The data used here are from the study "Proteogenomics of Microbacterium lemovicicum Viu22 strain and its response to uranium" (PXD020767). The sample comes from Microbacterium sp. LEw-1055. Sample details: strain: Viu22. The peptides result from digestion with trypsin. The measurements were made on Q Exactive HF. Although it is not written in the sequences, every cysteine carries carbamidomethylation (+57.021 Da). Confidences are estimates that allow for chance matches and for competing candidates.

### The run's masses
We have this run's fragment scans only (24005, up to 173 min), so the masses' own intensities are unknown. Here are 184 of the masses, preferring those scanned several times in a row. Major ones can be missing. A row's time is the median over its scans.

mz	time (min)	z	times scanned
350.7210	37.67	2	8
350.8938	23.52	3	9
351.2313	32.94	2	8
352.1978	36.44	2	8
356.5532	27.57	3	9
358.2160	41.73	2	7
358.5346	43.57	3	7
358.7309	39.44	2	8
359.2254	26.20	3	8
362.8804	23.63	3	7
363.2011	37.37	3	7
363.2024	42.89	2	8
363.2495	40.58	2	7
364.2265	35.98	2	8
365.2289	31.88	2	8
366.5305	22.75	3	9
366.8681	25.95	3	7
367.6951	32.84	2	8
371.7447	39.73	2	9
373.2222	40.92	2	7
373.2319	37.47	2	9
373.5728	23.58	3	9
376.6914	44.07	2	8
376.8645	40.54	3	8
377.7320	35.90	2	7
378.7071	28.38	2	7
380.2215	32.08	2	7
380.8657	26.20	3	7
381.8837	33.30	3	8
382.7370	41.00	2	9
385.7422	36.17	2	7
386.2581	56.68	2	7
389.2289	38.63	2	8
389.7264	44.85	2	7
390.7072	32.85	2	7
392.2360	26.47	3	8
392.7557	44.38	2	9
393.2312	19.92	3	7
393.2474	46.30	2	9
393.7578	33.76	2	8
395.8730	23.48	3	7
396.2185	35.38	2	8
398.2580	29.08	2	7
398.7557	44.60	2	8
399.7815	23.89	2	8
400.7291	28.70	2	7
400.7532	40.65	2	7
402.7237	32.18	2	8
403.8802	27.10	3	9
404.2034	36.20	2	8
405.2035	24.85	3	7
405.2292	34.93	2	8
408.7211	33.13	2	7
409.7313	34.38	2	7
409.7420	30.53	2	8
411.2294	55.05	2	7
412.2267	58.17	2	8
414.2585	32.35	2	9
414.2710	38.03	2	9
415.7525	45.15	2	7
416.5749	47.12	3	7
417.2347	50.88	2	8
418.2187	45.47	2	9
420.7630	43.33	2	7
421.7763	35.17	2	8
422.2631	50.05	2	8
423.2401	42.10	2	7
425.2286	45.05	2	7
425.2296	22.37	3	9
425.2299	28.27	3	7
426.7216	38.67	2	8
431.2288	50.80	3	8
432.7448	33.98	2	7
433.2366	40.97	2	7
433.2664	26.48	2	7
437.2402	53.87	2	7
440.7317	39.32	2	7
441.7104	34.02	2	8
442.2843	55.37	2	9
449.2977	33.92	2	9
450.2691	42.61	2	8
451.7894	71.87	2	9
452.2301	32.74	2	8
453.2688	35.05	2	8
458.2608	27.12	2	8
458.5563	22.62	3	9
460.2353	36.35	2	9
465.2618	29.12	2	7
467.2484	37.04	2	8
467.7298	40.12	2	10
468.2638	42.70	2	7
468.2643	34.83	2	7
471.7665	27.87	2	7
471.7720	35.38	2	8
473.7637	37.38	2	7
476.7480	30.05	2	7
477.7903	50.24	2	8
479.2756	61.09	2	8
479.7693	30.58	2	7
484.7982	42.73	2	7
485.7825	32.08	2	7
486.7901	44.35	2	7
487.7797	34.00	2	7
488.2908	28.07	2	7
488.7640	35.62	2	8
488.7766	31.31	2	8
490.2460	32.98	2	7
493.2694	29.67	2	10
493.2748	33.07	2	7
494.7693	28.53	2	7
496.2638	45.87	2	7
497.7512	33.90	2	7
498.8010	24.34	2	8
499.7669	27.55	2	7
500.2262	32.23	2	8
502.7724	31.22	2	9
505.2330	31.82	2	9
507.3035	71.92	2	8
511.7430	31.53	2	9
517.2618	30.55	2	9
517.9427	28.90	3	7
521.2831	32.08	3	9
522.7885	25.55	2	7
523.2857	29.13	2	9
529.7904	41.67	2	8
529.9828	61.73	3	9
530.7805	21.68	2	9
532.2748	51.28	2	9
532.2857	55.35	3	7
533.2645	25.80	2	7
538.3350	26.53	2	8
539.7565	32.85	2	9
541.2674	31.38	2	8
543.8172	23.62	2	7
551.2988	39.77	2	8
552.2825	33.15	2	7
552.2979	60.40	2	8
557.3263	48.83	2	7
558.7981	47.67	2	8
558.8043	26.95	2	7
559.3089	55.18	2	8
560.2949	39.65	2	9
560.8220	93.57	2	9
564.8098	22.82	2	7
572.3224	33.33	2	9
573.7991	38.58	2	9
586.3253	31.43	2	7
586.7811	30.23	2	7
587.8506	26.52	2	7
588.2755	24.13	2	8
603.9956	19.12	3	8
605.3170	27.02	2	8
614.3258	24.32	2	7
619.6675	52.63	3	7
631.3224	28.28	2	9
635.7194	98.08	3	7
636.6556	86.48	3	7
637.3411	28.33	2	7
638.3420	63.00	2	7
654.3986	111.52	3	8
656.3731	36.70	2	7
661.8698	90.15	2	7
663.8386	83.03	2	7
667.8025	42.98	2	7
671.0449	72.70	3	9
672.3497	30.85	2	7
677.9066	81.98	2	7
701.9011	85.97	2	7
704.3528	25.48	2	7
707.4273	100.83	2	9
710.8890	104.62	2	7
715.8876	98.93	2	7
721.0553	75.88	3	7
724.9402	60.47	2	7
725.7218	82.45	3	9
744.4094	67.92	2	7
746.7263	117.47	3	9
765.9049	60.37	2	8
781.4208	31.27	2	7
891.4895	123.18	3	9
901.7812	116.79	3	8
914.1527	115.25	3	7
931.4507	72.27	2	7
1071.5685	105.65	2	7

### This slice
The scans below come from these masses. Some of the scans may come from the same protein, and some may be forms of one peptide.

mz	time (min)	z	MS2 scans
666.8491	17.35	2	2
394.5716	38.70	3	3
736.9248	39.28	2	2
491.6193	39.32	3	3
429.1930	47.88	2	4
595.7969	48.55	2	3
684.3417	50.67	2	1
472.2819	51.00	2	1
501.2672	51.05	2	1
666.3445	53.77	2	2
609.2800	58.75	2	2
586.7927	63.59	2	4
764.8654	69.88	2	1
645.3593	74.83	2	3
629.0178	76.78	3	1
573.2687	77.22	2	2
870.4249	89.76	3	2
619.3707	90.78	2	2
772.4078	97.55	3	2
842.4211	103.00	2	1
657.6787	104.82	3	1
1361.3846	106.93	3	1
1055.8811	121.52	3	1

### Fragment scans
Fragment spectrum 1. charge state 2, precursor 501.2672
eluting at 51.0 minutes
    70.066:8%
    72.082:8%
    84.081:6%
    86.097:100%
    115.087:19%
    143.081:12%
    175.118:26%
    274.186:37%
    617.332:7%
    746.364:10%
Match: AALELDDVR (confidence 0.99)
Assignments:
| m/z | ion |
|---|---|
| 72.08 | immonium V |
| 86.10 | immonium L/I |
| 115.09 | a2+ |
| 143.08 | b2+ |
| 175.12 | y1+ |
| 274.19 | y2+ |
| 746.36 | y6+ |

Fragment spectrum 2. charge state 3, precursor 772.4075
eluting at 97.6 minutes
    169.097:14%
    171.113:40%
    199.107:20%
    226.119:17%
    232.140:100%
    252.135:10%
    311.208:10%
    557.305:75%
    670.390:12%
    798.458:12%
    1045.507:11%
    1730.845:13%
Match: TPAGLVLATGDFKMDQLPLDGR (confidence 0.60)
From: Ribonuclease J (rnj, A0A2T7WX70, Microbacterium testaceum), if the peptide is right
Assignments:
| m/z | ion |
|---|---|
| 169.10 | int PA |
| 171.11 | a2+ |
| 199.11 | b2+ |
| 226.12 | int PAG |
| 232.14 | y2+ |
| 252.14 | b3-H2O+ |
| 557.31 | y5+ |
| 670.39 | y6+ |
| 798.46 | y7+ |

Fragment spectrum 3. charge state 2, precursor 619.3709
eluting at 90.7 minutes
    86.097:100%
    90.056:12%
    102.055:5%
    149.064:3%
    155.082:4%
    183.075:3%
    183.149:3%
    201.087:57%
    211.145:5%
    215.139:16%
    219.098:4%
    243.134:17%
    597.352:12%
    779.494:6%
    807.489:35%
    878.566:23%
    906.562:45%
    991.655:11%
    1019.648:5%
Match: RPMIVPLVIEA (confidence 0.99)
From: Ribonuclease J (rnj, A0A2T7WX70, Microbacterium testaceum)
Assignments:
| m/z | ion |
|---|---|
| 86.10 | immonium L/I |
| 90.06 | y1+ |
| 102.06 | immonium E |
| 183.15 | int PL-CO |
| 201.09 | y2-H2O+ |
| 211.15 | int PL |
| 215.14 | int IE-CO |
| 219.10 | y2+ |
| 243.13 | int IE |
| 597.35 | b5+ |
| 779.49 | a7+ |
| 807.49 | b7+ |
| 878.57 | a8+ |
| 906.56 | b8+ |
| 991.66 | a9+ |
| 1019.65 | b9+ |

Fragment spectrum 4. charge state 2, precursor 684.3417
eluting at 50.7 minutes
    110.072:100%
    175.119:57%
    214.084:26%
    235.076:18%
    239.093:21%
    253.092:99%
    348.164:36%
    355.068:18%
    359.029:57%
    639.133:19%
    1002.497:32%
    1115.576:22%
Match: HDLPAMAAAVTDR (confidence 0.90)
Assignments:
| m/z | ion |
|---|---|
| 110.07 | immonium H |
| 175.12 | y1+ |
| 253.09 | b2+ |
| 348.16 | b3-H2O+ |
| 1002.50 | y10+ |
| 1115.58 | y11+ |

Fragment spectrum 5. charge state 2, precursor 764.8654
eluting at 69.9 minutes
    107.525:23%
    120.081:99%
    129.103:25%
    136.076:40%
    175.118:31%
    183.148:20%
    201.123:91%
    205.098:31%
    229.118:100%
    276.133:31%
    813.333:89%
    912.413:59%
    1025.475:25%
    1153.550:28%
Match: VEFGALVNCNSYR (confidence 0.99)
From: LLM class F420-dependent oxidoreductase (MTE01_22860, A0A4Y3QMK4, Microbacterium testaceum)
Assignments:
| m/z | ion |
|---|---|
| 120.08 | immonium F |
| 136.08 | immonium Y |
| 175.12 | y1+ |
| 201.12 | a2+ |
| 205.10 | int FG |
| 229.12 | b2+ |
| 276.13 | int FGA |
| 813.33 | y6+ |
| 912.41 | y7+ |
| 1025.48 | y8+ |
| 1153.55 | y10+ |

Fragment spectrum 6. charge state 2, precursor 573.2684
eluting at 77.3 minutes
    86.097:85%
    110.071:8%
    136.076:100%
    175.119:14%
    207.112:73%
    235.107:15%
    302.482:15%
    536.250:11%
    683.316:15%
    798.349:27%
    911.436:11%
Match: AYLDFMTER (confidence 0.99)
Assignments:
| m/z | ion |
|---|---|
| 86.10 | immonium L/I |
| 136.08 | immonium Y |
| 175.12 | y1+ |
| 207.11 | a2+ |
| 235.11 | b2+ |
| 536.25 | y4+ |
| 683.32 | y5+ |
| 798.35 | y6+ |
| 911.44 | y7+ |

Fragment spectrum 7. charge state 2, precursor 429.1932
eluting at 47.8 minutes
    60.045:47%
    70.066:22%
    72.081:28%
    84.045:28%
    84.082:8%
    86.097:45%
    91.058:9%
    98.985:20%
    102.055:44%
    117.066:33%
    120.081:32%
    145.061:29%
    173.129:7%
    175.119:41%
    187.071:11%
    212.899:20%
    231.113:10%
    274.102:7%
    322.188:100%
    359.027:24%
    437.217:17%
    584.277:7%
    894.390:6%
Match: SGEFDFR (confidence 0.99)
Assignments:
| m/z | ion |
|---|---|
| 60.05 | a1+ |
| 84.05 | immonium E-H2O |
| 102.06 | immonium E |
| 117.07 | a2+ |
| 120.08 | immonium F |
| 145.06 | b2+ |
| 175.12 | y1+ |
| 187.07 | int GE |
| 274.10 | b3+ |
| 322.19 | y2+ |
| 437.22 | y3+ |
| 584.28 | y4+ |

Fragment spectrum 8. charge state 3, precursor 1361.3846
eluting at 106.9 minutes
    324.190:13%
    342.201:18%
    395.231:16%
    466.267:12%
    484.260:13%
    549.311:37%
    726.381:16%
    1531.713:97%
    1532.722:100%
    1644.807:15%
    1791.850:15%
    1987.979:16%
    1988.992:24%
Match: ELVAAQNVVANTAAKPIKEFPVFLPYSQQTYDFVAGR (confidence 0.60)
Assignments:
| m/z | ion |
|---|---|
| 324.19 | b3-H2O+ |
| 342.20 | b3+ |
| 395.23 | b4-H2O+ |
| 466.27 | b5-H2O+ |
| 549.31 | y5+ |
| 726.38 | b7+ |
| 1531.71 | y13+ |
| 1532.72 | y13+ iso1 |
| 1644.81 | y14+ |
| 1791.85 | y15+ |
| 1987.98 | y17+ |
| 1988.99 | y17+ iso1 |

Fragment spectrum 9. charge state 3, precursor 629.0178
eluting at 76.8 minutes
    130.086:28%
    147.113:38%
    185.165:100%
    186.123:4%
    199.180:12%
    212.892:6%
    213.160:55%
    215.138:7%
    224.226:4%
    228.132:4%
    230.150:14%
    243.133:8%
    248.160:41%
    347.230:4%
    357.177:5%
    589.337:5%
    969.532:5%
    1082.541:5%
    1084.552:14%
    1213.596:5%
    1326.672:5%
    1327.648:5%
Match: VLLENLLRTEDGANVTK (confidence 0.90)
From: Aconitate hydratase (acnA, A0A147EU82, Microbacterium testaceum)
Assignments:
| m/z | ion |
|---|---|
| 130.09 | y1-NH3+ |
| 147.11 | y1+ |
| 185.17 | a2+ |
| 213.16 | b2+ |
| 215.14 | int LE-CO |
| 230.15 | y2-H2O+ |
| 243.13 | int LE |
| 248.16 | y2+ |
| 347.23 | y3+ |
| 357.18 | int LEN |

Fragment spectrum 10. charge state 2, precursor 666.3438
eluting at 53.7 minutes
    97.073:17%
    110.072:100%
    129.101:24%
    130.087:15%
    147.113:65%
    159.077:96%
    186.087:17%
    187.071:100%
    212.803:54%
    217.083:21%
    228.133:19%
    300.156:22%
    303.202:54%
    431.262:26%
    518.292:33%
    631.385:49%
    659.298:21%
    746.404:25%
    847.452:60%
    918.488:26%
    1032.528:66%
Match: DAINATDLSQGVK (confidence 0.99)
Assignments:
| m/z | ion |
|---|---|
| 129.10 | y1-H2O+ |
| 130.09 | y1-NH3+ |
| 147.11 | y1+ |
| 159.08 | a2+ |
| 186.09 | int NA |
| 187.07 | b2+ |
| 217.08 | int TD |
| 228.13 | int IN |
| 300.16 | b3+ |
| 303.20 | y3+ |
| 431.26 | y4+ |
| 518.29 | y5+ |
| 746.40 | y7+ |
| 847.45 | y8+ |
| 918.49 | y9+ |
| 1032.53 | y10+ |

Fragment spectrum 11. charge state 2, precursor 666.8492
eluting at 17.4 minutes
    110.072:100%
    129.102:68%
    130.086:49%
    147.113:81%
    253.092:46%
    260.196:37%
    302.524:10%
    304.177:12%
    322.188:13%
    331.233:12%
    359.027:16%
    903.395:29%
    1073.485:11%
Match: AIHDHEEAVALK (confidence 0.90)
From: Large ribosomal subunit protein bL9 (rplI, A0A147F0S4, Microbacterium testaceum)
Assignments:
| m/z | ion |
|---|---|
| 110.07 | immonium H |
| 129.10 | y1-H2O+ |
| 130.09 | y1-NH3+ |
| 147.11 | y1+ |
| 253.09 | int HD |
| 260.20 | y2+ |
| 304.18 | b3-H2O+ |
| 322.19 | b3+ |
| 331.23 | y3+ |
| 903.40 | b8+ |
| 1073.49 | b10+ |

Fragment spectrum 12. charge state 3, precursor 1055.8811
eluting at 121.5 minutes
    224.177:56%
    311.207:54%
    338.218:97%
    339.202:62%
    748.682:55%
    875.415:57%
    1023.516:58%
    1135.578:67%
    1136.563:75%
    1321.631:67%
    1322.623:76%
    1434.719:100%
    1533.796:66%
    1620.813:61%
Match: KINPLSPAEMVIDHSVIADLFGSENALER (confidence 0.60)
From: Aconitate hydratase (acnA, A0A147EU82, Microbacterium testaceum), if the peptide is right
Assignments:
| m/z | ion |
|---|---|
| 224.18 | b2-H2O+ |
| 338.22 | b3-H2O+ |
| 339.20 | b3-NH3+ |
| 875.42 | y8+ |
| 1135.58 | y10+ |
| 1321.63 | y12+ |
| 1322.62 | y12+ iso1 |
| 1434.72 | y13+ |
| 1533.80 | y14+ |
| 1620.81 | y15+ |

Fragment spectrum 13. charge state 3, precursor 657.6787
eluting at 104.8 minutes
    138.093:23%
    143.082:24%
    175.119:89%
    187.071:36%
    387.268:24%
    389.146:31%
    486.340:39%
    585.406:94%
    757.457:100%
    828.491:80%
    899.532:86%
Match: AAMDALEAGELAAGDVVVIR (confidence 0.90)
Assignments:
| m/z | ion |
|---|---|
| 143.08 | b2+ |
| 175.12 | y1+ |
| 187.07 | int DA |
| 387.27 | y3+ |
| 389.15 | b4+ |
| 486.34 | y4+ |
| 585.41 | y5+ |
| 757.46 | y7+ |
| 828.49 | y8+ |
| 899.53 | y9+ |

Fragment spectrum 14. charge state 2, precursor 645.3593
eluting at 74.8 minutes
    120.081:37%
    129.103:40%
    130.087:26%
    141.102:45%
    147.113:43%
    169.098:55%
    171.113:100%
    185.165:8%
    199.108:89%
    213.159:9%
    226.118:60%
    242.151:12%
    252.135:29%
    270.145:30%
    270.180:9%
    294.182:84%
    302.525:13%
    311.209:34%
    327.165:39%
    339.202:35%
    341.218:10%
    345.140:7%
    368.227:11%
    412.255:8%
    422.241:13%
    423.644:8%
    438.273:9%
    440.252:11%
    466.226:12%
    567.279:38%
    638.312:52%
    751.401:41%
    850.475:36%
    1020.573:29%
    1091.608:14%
Match: TPAGLVLATGDFK (confidence 0.99)
From: Ribonuclease J (rnj, A0A2T7WX70, Microbacterium testaceum)
Assignments:
| m/z | ion |
|---|---|
| 120.08 | immonium F |
| 129.10 | y1-H2O+ |
| 130.09 | y1-NH3+ |
| 141.10 | int PA-CO |
| 147.11 | y1+ |
| 169.10 | int PA |
| 171.11 | a2+ |
| 185.17 | int LV-CO |
| 199.11 | b2+ |
| 213.16 | int LV |
| 226.12 | int PAG |
| 242.15 | a3+ |
| 252.14 | b3-H2O+ |
| 270.15 | b3+ |
| 270.18 | int GLV |
| 294.18 | y2+ |
| 327.17 | b4+ |
| 339.20 | int PAGL |
| 341.22 | int AGLV |
| 345.14 | int ATGD |
| 412.26 | a5+ |
| 422.24 | b5-H2O+ |
| 438.27 | int PAGLV |
| 440.25 | b5+ |
| 466.23 | y4+ |
| 567.28 | y5+ |
| 638.31 | y6+ |
| 751.40 | y7+ |
| 850.48 | y8+ |
| 1020.57 | y10+ |
| 1091.61 | y11+ |

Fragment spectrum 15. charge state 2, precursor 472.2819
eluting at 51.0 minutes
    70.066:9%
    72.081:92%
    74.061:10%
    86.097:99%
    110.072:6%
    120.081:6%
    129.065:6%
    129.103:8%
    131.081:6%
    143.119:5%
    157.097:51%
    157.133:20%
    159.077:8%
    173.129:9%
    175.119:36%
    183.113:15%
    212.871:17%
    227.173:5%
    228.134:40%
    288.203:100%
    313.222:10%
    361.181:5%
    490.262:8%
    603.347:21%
Match: VGAIISDIR (confidence 0.99)
Assignments:
| m/z | ion |
|---|---|
| 72.08 | immonium V |
| 86.10 | immonium L/I |
| 129.07 | int GA |
| 129.10 | a2+ |
| 157.10 | b2+ |
| 175.12 | y1+ |
| 227.17 | int II |
| 228.13 | b3+ |
| 288.20 | y2+ |
| 490.26 | y4+ |
| 603.35 | y5+ |

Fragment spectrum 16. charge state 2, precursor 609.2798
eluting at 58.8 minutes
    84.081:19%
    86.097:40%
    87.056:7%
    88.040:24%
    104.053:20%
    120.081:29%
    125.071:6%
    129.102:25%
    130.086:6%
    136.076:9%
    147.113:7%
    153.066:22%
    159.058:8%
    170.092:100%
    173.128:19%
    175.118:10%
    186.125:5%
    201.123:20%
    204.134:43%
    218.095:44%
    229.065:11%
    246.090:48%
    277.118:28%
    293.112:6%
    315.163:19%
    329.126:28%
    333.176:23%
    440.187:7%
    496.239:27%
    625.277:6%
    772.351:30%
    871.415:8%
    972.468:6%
Match: NMTVFEYEGK (confidence 0.99)
From: a variant or close relative of Ribonuclease J (rnj, A0A2T7WX70, Microbacterium testaceum)
Assignments:
| m/z | ion |
|---|---|
| 84.08 | immonium K-NH3 |
| 87.06 | a1+ |
| 104.05 | immonium M |
| 120.08 | immonium F |
| 129.10 | y1-H2O+ |
| 130.09 | y1-NH3+ |
| 136.08 | immonium Y |
| 147.11 | y1+ |
| 173.13 | int TV-CO |
| 186.13 | y2-H2O+ |
| 201.12 | int TV |
| 204.13 | y2+ |
| 218.10 | a2+ |
| 229.07 | b2-NH3+ |
| 246.09 | b2+ |
| 277.12 | int FE |
| 293.11 | int EY |
| 315.16 | y3-H2O+ |
| 329.13 | b3-H2O+ |
| 333.18 | y3+ |
| 496.24 | y4+ |
| 625.28 | y5+ |
| 772.35 | y6+ |
| 871.42 | y7+ |
| 972.47 | y8+ |

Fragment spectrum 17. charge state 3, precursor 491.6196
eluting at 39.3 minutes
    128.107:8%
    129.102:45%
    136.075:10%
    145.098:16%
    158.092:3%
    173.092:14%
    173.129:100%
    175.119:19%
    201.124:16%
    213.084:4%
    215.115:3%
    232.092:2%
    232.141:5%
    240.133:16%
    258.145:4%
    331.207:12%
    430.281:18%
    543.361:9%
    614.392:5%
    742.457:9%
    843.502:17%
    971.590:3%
Match: SLTAEKTQALVVGR (confidence 0.99)
Assignments:
| m/z | ion |
|---|---|
| 145.10 | int TA-CO |
| 158.09 | y1-NH3+ |
| 173.09 | int TA |
| 173.13 | a2+ |
| 175.12 | y1+ |
| 201.12 | b2+ |
| 215.12 | y2-NH3+ |
| 232.14 | y2+ |
| 240.13 | int EK-H2O |
| 258.15 | int EK |
| 331.21 | y3+ |
| 430.28 | y4+ |
| 543.36 | y5+ |
| 614.39 | y6+ |
| 742.46 | y7+ |
| 843.50 | y8+ |
| 971.59 | y9+ |

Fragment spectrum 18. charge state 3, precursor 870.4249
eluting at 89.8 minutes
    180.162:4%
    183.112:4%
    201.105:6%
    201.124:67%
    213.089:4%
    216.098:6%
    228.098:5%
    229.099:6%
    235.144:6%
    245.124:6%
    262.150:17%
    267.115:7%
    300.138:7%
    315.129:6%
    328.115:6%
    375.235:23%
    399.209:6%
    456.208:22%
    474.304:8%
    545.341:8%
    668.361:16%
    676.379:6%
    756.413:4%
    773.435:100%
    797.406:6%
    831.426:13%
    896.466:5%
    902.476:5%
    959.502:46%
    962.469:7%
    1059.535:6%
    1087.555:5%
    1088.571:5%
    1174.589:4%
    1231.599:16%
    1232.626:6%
Match: DLPDDKIVYMSTGSQGEPMAVLSR (confidence 0.99)
From: Ribonuclease J (rnj, A0A2T7WX70, Microbacterium testaceum)
Assignments:
| m/z | ion |
|---|---|
| 201.11 | int PM-CO |
| 201.12 | a2+ |
| 213.09 | int PD |
| 216.10 | int SQ |
| 229.10 | int PM |
| 245.12 | y2-NH3+ |
| 262.15 | y2+ |
| 300.14 | int PMA |
| 315.13 | int QGE |
| 328.12 | int PDD |
| 375.24 | y3+ |
| 399.21 | b7++ |
| 456.21 | int PDDK |
| 474.30 | y4+ |
| 545.34 | y5+ |
| 668.36 | int PDDKIV |
| 676.38 | y6+ |
| 756.41 | y7-NH3+ |
| 773.44 | y7+ |
| 797.41 | b7+ |
| 896.47 | b8+ |
| 902.48 | y8+ |
| 959.50 | y9+ |
| 1059.54 | b9+ |
| 1087.56 | y10+ |
| 1174.59 | y11+ |
| 1231.60 | y12+ |

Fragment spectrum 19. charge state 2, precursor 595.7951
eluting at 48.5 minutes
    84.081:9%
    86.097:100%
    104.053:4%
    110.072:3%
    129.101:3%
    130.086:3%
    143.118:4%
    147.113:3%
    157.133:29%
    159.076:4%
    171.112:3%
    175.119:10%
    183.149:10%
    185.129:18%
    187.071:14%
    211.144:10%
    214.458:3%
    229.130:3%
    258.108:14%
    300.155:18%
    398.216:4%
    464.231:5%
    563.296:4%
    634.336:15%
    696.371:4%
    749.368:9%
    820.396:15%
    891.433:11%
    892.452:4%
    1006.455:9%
Match: LADAADAVSMAR (confidence 0.90); or LADAADAVAM(+15.99)AR (confidence 0.05)
Different peptides fit this precursor.
Assignments (top candidate):
| m/z | ion |
|---|---|
| 86.10 | immonium L/I |
| 104.05 | immonium M |
| 143.12 | int AV-CO |
| 157.13 | a2+ |
| 159.08 | int AD-CO |
| 171.11 | int AV |
| 175.12 | y1+ |
| 185.13 | b2+ |
| 187.07 | int AD |
| 229.13 | y2-NH3+ |
| 258.11 | int ADA |
| 300.16 | b3+ |
| 464.23 | y4+ |
| 563.30 | y5+ |
| 634.34 | y6+ |
| 749.37 | y7+ |
| 820.40 | y8+ |
| 891.43 | y9+ |
| 1006.46 | y10+ |

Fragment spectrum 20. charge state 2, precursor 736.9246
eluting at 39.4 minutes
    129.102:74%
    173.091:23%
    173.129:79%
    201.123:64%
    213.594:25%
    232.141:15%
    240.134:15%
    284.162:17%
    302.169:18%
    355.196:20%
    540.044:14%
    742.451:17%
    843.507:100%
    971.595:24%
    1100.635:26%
The same neutral mass as scan 17, in a different charge state and at about the same time. The peaks in common include that scan's b2+, y2+, y7+, y8+ and y9+.
Match: SLTAEKTQALVVGR (confidence 0.99)
Assignments:
| m/z | ion |
|---|---|
| 173.09 | int TA |
| 173.13 | a2+ |
| 201.12 | b2+ |
| 232.14 | y2+ |
| 284.16 | b3-H2O+ |
| 302.17 | b3+ |
| 355.20 | b4-H2O+ |
| 742.45 | y7+ |
| 843.51 | y8+ |
| 971.60 | y9+ |
| 1100.64 | y10+ |

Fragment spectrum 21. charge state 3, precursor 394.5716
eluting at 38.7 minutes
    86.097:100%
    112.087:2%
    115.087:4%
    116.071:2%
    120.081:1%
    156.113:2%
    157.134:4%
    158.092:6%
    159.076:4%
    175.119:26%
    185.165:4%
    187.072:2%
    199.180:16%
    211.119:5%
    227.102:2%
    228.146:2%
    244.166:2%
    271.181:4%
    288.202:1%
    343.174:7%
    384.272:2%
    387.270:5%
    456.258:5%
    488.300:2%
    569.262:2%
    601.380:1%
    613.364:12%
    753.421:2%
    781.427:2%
Match: LLARDPEVLR (confidence 0.90)
Assignments:
| m/z | ion |
|---|---|
| 86.10 | immonium L/I |
| 112.09 | immonium R-NH3 |
| 158.09 | y1-NH3+ |
| 175.12 | y1+ |
| 199.18 | a2+ |
| 227.10 | int PE |
| 228.15 | int AR |
| 271.18 | y2-NH3+ |
| 288.20 | y2+ |
| 343.17 | int ARD |
| 387.27 | y3+ |
| 456.26 | int LARD |
| 613.36 | y5+ |

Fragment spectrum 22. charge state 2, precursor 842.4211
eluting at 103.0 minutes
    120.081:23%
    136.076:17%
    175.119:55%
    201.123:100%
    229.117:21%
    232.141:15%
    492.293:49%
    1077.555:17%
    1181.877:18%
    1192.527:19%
Match: DLTTFDLDRDLFGR (confidence 0.90)
Assignments:
| m/z | ion |
|---|---|
| 120.08 | immonium F |
| 175.12 | y1+ |
| 201.12 | a2+ |
| 229.12 | b2+ |
| 232.14 | y2+ |
| 492.29 | y4+ |
| 1192.53 | b10+ |

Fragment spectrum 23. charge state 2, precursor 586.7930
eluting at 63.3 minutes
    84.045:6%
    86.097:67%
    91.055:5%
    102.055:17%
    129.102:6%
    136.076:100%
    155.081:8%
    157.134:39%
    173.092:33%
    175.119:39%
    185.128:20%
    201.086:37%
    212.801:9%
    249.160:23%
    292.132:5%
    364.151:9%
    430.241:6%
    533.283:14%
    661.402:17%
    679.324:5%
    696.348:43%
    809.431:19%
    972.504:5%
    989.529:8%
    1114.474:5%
Match: AEYIYQMVR (confidence 0.99)
Assignments:
| m/z | ion |
|---|---|
| 84.05 | immonium E-H2O |
| 86.10 | immonium L/I |
| 102.06 | immonium E |
| 136.08 | immonium Y |
| 173.09 | a2+ |
| 175.12 | y1+ |
| 201.09 | b2+ |
| 364.15 | b3+ |
| 533.28 | y4+ |
| 679.32 | y5-NH3+ |
| 696.35 | y5+ |
| 809.43 | y6+ |
| 972.50 | y7+ |

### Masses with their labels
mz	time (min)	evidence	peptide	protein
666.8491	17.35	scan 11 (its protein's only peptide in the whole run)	AIHDHEEAVALK	rplI (rests on one peptide)
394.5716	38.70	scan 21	LLARDPEVLR	-
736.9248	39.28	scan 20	SLTAEKTQALVVGR	-
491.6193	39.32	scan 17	SLTAEKTQALVVGR	-
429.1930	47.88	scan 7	SGEFDFR	-
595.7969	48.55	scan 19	LADAADAVSMAR	-
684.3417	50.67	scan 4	HDLPAMAAAVTDR	-
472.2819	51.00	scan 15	VGAIISDIR	-
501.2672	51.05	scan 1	AALELDDVR	-
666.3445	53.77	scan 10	DAINATDLSQGVK	-
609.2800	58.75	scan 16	NMTVFEYEGK	a variant or close relative of rnj
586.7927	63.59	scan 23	AEYIYQMVR	-
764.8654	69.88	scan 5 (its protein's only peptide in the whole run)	VEFGALVNCNSYR	LLM class F420-dependent oxidoreductase (A0A4Y3QMK4) (rests on one peptide)
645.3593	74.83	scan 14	TPAGLVLATGDFK	rnj
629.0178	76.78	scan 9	VLLENLLRTEDGANVTK	acnA
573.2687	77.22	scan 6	AYLDFMTER	-
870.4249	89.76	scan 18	DLPDDKIVYMSTGSQGEPMAVLSR	rnj
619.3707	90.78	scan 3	RPMIVPLVIEA	rnj
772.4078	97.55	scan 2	TPAGLVLATGDFKMDQLPLDGR (uncertain)	rnj, if the peptide is right
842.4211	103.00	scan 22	DLTTFDLDRDLFGR	-
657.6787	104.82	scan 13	AAMDALEAGELAAGDVVVIR	-
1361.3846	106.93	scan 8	ELVAAQNVVANTAAKPIKEFPVFLPYSQQTYDFVAGR (uncertain)	-
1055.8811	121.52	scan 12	KINPLSPAEMVIDHSVIADLFGSENALER (uncertain)	acnA, if the peptide is right

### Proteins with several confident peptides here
- Scans 3, 14, 16 and 18: 4 peptides of Ribonuclease J (rnj, A0A2T7WX70, Microbacterium testaceum) or of its close relatives. Scan 2 may belong here too.